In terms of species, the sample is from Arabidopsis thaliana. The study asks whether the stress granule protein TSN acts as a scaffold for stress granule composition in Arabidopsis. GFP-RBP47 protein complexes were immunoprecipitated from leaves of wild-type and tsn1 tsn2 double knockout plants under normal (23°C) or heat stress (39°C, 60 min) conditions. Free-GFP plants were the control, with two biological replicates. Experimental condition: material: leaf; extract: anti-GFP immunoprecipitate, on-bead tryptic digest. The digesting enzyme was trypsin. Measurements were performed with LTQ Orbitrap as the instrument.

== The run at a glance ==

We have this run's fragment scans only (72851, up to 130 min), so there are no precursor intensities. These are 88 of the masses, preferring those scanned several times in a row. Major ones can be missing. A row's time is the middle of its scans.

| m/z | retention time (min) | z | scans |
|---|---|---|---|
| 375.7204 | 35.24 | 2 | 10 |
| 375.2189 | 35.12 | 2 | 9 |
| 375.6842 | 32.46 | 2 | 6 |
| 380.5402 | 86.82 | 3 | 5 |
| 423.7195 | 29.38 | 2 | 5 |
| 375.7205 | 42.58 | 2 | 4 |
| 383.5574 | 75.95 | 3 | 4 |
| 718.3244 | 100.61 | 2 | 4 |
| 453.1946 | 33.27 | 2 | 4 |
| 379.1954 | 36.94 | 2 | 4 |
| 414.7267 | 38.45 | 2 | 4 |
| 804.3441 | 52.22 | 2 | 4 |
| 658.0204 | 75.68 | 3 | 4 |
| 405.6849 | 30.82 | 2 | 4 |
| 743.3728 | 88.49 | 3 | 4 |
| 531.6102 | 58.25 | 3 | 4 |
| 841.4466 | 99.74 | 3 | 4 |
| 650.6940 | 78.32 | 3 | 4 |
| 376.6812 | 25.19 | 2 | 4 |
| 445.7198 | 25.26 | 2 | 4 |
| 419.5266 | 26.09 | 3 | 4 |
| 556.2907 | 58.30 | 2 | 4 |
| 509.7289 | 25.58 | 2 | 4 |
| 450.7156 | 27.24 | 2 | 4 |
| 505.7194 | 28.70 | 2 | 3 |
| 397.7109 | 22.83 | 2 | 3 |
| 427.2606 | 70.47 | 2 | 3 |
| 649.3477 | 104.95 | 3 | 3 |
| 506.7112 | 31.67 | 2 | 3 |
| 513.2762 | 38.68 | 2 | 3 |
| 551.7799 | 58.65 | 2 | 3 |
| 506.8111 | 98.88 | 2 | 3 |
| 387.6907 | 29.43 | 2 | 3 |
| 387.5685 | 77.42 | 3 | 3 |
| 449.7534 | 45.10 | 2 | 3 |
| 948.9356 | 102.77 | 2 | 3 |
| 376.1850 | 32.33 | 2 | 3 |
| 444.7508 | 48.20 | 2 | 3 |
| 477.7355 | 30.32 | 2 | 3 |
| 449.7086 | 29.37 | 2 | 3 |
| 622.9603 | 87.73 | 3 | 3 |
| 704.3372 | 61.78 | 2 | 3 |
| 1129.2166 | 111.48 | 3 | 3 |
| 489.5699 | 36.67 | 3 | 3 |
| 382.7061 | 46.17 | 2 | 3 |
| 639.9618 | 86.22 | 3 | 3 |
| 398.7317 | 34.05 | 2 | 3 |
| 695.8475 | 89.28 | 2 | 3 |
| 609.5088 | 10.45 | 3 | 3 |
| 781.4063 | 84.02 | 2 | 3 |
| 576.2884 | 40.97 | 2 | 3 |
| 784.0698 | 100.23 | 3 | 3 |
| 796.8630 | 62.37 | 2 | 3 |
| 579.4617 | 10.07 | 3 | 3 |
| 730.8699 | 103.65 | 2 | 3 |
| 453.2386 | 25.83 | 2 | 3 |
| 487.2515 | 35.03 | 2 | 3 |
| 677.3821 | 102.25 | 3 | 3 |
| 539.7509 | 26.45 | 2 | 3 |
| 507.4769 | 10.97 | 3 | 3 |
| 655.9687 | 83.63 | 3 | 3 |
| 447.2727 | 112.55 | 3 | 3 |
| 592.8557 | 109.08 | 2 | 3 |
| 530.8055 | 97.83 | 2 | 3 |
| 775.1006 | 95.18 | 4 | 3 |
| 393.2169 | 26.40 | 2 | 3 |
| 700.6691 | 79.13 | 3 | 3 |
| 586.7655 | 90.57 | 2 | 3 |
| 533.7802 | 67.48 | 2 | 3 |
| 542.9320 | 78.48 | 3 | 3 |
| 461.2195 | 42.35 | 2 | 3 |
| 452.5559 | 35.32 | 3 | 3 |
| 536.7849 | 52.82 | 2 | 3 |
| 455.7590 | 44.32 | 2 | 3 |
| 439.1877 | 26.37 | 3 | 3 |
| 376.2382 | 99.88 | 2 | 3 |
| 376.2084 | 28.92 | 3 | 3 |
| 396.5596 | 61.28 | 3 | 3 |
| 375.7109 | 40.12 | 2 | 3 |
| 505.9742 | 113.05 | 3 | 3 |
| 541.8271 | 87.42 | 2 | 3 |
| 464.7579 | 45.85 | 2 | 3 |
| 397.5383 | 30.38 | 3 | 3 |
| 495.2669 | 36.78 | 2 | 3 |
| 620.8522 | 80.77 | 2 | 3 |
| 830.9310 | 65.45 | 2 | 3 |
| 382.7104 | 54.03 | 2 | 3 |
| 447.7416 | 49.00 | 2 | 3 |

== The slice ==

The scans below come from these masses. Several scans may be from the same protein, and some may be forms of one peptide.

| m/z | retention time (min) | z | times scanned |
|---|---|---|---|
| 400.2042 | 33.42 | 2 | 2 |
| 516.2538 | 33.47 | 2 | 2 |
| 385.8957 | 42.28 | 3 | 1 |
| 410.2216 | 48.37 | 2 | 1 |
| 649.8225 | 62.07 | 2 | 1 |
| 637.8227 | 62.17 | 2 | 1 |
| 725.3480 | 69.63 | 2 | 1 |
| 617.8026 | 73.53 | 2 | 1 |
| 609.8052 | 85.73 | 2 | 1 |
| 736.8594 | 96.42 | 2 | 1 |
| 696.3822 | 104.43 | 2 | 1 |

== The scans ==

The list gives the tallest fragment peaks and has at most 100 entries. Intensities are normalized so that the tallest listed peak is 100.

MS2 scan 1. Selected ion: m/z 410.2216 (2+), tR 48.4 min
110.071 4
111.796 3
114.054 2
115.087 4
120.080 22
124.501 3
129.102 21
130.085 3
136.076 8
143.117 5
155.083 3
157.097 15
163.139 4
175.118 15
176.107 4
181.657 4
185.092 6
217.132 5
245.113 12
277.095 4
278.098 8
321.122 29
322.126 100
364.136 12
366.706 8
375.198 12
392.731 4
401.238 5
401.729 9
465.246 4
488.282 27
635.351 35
Fragment annotation: y1 +R (175.118), y3 +AE (375.198), y4 +L (488.282), y5 +F (635.351), y6²⁺ +P (366.706), b2 +SP (185.092), a2 (157.097), Imm-F (120.080)
Proposed sequence: SPFLAER - confident, 98%

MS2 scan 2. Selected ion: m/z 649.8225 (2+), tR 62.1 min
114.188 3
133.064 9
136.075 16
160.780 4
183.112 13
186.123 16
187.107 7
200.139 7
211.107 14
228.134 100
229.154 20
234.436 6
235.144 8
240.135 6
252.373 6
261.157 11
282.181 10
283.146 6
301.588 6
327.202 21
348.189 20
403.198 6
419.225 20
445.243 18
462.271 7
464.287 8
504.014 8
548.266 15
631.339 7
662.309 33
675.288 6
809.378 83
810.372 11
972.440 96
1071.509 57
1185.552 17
Fragment annotation: y3 +GGK (261.157), y4 +S (348.189), y5 +A (419.225), y6 +E (548.266), y7 +N (662.309), y8 +F (809.378), y9 +Y (972.440), y10 +V (1071.509), y11 +N (1185.552), b2 +IN (228.134), b3 +V (327.202), y2-H2O (186.123), y2-NH3 (187.107), b2-NH3 (211.107), a2 (200.139), Imm-Y (136.075)
Proposed sequence: INVYFNEASGGK - confident, 99%

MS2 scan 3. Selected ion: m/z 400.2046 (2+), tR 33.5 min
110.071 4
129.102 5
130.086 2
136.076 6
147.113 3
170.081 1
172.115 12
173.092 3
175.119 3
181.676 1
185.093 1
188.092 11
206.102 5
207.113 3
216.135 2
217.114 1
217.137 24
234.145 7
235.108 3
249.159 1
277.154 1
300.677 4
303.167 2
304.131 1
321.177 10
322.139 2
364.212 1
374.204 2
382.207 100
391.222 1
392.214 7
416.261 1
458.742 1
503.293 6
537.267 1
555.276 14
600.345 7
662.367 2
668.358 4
Fragment annotation: y1 +K (147.113), y2 +S (234.145), y3 +S (321.177), y4 +A (392.214), y5 +Y (555.276), y6 +L (668.358), y1-H2O (129.102), y1-NH3 (130.086), y2-H2O (216.135), y3-H2O (303.167), y4-H2O (374.204), y5-H2O (537.267), a2 (217.137), int YAS-H2O (304.131), int YAS (322.139), Imm-Y (136.076)
Proposed sequence: MLYASSK - possible, 50%; else MIYASSK - possible, 50%
I/L variants: identical fragment masses.

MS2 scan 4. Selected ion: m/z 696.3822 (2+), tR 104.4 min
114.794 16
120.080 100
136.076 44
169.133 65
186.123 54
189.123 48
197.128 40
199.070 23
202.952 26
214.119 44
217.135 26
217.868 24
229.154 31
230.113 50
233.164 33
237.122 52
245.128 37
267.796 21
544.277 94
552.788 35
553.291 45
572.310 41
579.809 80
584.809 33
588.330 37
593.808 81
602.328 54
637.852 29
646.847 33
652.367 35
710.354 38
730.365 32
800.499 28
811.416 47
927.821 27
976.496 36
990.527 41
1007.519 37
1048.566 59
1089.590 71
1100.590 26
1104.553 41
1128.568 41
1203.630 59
Fragment annotation: y2 +VA (189.123), y9 (1048.566), y11²⁺ +PF (646.847), b2 +VP (197.128), b5 +FLD (572.310), b8 +KEF (976.496), b9 +L (1089.590), b10 +N (1203.630), b10²⁺ (602.328), y11-H2O²⁺ (637.852), b10-NH3²⁺ (593.808), a2 (169.133), Imm-F (120.080)
Proposed sequence: VPFLDKEFLNVA - probable, 85%; else VPFLDKEFINVA - unlikely, 10%
I/L variants: identical fragment masses.

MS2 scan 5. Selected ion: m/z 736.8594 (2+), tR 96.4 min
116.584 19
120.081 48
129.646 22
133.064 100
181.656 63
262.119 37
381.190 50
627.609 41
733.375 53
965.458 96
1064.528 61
Fragment annotation: y7 (733.375), y9 +TM (965.458), y10 +V (1064.528), b3 +GFG (262.119), Imm-F (120.081)
Proposed sequence: GFGFVTMGSIEEAK - probable, 90%

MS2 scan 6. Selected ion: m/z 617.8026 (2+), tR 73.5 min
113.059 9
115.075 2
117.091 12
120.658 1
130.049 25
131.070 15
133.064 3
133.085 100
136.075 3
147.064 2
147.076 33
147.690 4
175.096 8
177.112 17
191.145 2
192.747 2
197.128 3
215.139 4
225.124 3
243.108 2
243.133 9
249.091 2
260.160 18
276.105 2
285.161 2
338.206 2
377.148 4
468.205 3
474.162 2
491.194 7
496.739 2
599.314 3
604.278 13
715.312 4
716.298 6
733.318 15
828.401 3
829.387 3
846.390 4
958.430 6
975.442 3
Fragment annotation: y1 +Q (147.076), y2 +L (260.160), b2 +TM[+15.9949] (249.091), b3 +Q (377.148), b4 +N (491.194), b5 +L (604.278), b6 +E (733.318), b7 +I (846.390), b8 +E (975.442), y1-NH3 (130.049), y2-NH3 (243.133), b4-NH3 (474.162), b6-H2O (715.312), b6-NH3 (716.298), b7-H2O (828.401), b8-NH3 (958.430), int QN (243.108)
Proposed sequence: TM[+15.9949]QNLEIELQ - confident, 99%

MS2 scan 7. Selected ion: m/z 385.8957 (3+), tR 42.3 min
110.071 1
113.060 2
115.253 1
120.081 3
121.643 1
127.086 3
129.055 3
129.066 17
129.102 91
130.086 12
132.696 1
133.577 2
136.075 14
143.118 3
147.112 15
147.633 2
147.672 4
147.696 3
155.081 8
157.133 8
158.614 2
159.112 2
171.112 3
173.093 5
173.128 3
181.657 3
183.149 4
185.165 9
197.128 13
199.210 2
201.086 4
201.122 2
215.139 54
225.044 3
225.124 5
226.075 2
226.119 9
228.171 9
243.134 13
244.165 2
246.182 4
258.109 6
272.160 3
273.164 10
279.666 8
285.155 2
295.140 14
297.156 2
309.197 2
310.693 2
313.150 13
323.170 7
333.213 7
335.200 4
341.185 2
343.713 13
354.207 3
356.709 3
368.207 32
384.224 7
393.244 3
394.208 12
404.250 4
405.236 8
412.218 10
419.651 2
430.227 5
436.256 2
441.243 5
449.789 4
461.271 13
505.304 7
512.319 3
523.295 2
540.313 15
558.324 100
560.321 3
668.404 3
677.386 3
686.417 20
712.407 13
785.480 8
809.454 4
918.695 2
Fragment annotation: y1 +K (147.112), y2 +V (246.182), y3 +S (333.213), y4 +A (404.250), y5 +G (461.271), y6 +P (558.324), y6²⁺ (279.666), y7 +K (686.417), y7²⁺ (343.713), y8 +V (785.480), y8²⁺ (393.244), y9²⁺ +L (449.789), b2 +GA (129.066), b3 +E (258.109), y1-H2O (129.102), y1-NH3 (130.086), y2-H2O (228.171), y6-H2O (540.313), y7-H2O (668.404), y7-NH3²⁺ (335.200), y10-H2O²⁺ (505.304), b8-NH3²⁺ (368.207), int PG-CO (127.086), int PG (155.081), int AE-CO (173.093), int AE (201.086), int EL-CO (215.139), int EL-H2O (225.124), int PGA (226.119), int EL (243.134), int PGAS (313.150), int PGASV (412.218)
Proposed sequence: GAELVKPGASVK - confident, 99%

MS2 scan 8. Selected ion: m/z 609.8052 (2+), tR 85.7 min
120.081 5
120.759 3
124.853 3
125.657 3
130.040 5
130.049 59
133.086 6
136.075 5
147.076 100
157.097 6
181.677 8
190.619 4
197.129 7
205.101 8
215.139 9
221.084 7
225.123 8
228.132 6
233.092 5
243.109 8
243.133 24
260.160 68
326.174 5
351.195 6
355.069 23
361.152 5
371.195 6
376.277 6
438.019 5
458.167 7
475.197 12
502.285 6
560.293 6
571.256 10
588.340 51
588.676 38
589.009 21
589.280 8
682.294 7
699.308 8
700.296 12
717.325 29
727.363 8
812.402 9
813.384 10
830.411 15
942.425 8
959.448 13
Relative to scan 6, the neutral mass is about 15.99 Da lighter. Recurring here: that scan's y1 and y2. Shifted by that mass: that scan's b2 to 233.092, b3 to 361.152, b4 to 475.197, b6 to 717.325, b7 to 830.411.
Fragment annotation: y1 +Q (147.076), y2 +L (260.160), y4 +IE (502.285), b2 +TM (233.092), b3 +Q (361.152), b4 +N (475.197), b6 +LE (717.325), b7 +I (830.411), b8 +E (959.448), y1-NH3 (130.049), y2-NH3 (243.133), y3-H2O (371.195), b4-NH3 (458.167), b5-NH3 (571.256), b6-H2O (699.308), b6-NH3 (700.296), b7-H2O (812.402), b7-NH3 (813.384), b8-NH3 (942.425), a2 (205.101), int NL (228.132), int QN (243.109)
Proposed sequence: TMQNLEIELQ - confident, 99%

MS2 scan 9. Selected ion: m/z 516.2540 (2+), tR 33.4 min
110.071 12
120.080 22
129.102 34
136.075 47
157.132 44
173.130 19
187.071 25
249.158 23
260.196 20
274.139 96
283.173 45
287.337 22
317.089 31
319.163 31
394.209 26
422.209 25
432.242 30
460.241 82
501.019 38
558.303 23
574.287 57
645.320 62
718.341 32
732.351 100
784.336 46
Fragment annotation: y4 (460.241), y5 +N (574.287), y6 +A (645.320), y7 +S (732.351), b2 +EG (187.071), y1-H2O (129.102)
Proposed sequence: EGLSANPSEK - confident, 99%

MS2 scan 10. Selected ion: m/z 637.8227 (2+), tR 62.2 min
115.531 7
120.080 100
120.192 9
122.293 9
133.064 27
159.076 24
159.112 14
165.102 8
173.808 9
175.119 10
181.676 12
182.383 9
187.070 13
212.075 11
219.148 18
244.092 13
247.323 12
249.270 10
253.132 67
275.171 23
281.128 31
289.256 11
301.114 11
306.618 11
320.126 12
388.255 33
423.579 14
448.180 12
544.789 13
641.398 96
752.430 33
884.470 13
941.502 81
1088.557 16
Fragment annotation: y3 +GAK (275.171), y4 +L (388.255), y7 +PGV (641.398), y9 +DQ (884.470), y10 +G (941.502), y11 +F (1088.557), y11²⁺ (544.789), b2 +DA (187.070), y8-NH3 (752.430), a2 (159.076), int DQ (244.092), int GDQ (301.114), int FGDQ (448.180), Imm-F (120.080)
Proposed sequence: DAFGDQPGVLGAK - confident, 99%

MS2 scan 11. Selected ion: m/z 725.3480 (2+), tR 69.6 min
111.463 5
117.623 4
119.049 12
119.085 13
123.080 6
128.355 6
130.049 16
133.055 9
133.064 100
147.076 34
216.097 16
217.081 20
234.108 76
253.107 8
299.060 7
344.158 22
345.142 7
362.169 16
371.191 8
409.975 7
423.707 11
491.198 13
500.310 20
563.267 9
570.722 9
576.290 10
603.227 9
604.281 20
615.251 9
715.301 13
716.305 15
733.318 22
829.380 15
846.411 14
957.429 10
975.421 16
Against scan 6, this peptide measures about 215.09 Da heavier. The peaks in common include that scan's b4, b5, b6 and y1.
Fragment annotation: y1 +Q (147.076), y2 +S (234.108), y3 +Q (362.169), b4 (491.198), b5 +L (604.281), b6 +E (733.318), b7 +I (846.411), y1-NH3 (130.049), y2-H2O (216.097), y2-NH3 (217.081), y3-H2O (344.158), y3-NH3 (345.142), b6-H2O (715.301), b6-NH3 (716.305), b7-NH3 (829.380), b8-H2O (957.429), int ELQ (371.191)
Proposed sequence: TM[+15.9949]QNLEIELQSQ - confident, 99%

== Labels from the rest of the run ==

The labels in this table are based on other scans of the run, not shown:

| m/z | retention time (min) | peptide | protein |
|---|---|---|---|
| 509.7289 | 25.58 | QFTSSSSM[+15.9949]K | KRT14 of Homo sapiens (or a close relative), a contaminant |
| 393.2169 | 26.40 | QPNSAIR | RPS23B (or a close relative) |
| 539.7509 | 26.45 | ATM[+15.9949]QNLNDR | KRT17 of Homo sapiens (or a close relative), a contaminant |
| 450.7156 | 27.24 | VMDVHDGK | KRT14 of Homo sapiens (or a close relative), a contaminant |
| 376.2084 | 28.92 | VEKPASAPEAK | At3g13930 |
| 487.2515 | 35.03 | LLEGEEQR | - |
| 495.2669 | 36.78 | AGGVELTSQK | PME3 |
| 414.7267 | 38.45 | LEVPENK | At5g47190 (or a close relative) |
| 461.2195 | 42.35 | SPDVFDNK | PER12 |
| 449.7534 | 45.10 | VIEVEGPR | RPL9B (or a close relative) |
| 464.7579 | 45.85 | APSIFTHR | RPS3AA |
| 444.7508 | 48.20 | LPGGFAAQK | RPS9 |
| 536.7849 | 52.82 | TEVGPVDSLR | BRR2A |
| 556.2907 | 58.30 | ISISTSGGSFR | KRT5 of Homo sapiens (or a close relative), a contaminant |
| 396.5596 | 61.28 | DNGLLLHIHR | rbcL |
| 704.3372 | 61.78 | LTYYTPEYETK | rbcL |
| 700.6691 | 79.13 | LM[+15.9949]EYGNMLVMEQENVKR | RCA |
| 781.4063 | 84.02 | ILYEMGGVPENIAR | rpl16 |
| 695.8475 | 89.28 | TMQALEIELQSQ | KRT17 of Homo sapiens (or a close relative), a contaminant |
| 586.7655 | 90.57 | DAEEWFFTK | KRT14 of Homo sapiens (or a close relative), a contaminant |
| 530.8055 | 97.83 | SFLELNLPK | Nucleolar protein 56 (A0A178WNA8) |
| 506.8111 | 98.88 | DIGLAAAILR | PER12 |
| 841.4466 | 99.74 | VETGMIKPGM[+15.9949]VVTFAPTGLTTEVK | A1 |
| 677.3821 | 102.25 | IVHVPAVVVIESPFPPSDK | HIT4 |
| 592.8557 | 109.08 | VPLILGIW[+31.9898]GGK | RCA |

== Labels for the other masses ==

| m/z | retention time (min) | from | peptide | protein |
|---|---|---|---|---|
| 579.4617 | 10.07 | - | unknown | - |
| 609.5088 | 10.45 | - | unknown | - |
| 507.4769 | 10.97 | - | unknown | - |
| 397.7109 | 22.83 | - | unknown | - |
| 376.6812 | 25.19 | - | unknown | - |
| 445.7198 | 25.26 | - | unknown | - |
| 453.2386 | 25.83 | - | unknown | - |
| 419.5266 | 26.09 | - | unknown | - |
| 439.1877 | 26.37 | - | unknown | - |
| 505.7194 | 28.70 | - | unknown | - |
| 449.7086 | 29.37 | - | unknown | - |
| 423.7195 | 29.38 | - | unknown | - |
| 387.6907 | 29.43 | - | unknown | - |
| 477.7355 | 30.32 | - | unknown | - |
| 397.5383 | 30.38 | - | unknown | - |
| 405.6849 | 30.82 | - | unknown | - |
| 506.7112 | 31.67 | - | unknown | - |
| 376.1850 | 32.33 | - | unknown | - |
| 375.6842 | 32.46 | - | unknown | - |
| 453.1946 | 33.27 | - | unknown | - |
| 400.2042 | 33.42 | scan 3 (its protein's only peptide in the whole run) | MLYASSK (I or L uncertain) | ADF8 (or a close relative) (rests on one peptide) |
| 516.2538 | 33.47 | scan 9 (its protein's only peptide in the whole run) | EGLSANPSEK | hypothetical protein (A0A7G2EVP2) (rests on one peptide) |
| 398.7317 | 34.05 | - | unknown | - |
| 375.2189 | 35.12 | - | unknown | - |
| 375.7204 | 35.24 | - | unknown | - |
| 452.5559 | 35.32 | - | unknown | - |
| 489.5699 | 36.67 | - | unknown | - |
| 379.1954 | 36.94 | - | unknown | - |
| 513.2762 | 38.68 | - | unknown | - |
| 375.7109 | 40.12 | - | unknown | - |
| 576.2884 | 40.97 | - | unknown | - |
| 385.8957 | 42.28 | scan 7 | GAELVKPGASVK | - |
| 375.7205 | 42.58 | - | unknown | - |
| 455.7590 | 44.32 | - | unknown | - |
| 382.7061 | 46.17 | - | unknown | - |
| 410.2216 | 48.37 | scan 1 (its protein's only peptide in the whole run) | SPFLAER | At2g18990 (rests on one peptide) |
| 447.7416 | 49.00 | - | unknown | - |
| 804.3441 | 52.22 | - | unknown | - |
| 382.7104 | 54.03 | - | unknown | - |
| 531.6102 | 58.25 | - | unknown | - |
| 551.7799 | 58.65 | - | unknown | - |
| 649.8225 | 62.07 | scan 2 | INVYFNEASGGK | TUBB9 |
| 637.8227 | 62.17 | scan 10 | DAFGDQPGVLGAK | CP33 |
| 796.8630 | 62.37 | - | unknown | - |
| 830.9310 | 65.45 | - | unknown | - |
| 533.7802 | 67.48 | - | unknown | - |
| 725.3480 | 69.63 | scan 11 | TM[+15.9949]QNLEIELQSQ | KRT14 of Homo sapiens (or a close relative), a contaminant |
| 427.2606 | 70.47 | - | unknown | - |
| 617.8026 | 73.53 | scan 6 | TM[+15.9949]QNLEIELQ | KRT14 of Homo sapiens (or a close relative), a contaminant |
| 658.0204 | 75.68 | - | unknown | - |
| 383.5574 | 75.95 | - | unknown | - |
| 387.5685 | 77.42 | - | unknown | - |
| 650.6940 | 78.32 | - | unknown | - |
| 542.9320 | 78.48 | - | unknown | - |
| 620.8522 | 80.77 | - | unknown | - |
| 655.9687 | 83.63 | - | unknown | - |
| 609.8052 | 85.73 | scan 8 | TMQNLEIELQ | KRT14 of Homo sapiens (or a close relative), a contaminant |
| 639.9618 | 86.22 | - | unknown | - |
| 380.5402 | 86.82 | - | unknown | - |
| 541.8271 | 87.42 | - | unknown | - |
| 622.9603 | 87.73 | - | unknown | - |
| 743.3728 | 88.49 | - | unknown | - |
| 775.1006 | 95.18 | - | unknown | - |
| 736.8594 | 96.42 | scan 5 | GFGFVTMGSIEEAK | CP33 |
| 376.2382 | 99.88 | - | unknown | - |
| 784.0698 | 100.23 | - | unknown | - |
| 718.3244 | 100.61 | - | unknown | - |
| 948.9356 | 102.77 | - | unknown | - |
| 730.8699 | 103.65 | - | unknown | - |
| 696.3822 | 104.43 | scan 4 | VPFLDKEFLNVA | ASN2 (or a close relative) |
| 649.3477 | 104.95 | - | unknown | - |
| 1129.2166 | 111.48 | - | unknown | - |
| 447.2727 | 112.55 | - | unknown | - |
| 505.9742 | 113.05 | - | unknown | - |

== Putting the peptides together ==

- Scans 5 and 10: 2 peptides of RNA-binding protein CP33, chloroplastic (CP33, Q39061). These scans cover residues 158-171 and 237-249 of its 329 residues.
- Scans 6, 8 and 11: 2 peptides of Keratin, type I cytoskeletal 14 (KRT14, P02533, Homo sapiens), a common contaminant. These scans cover residues 337-348 of its 472 residues.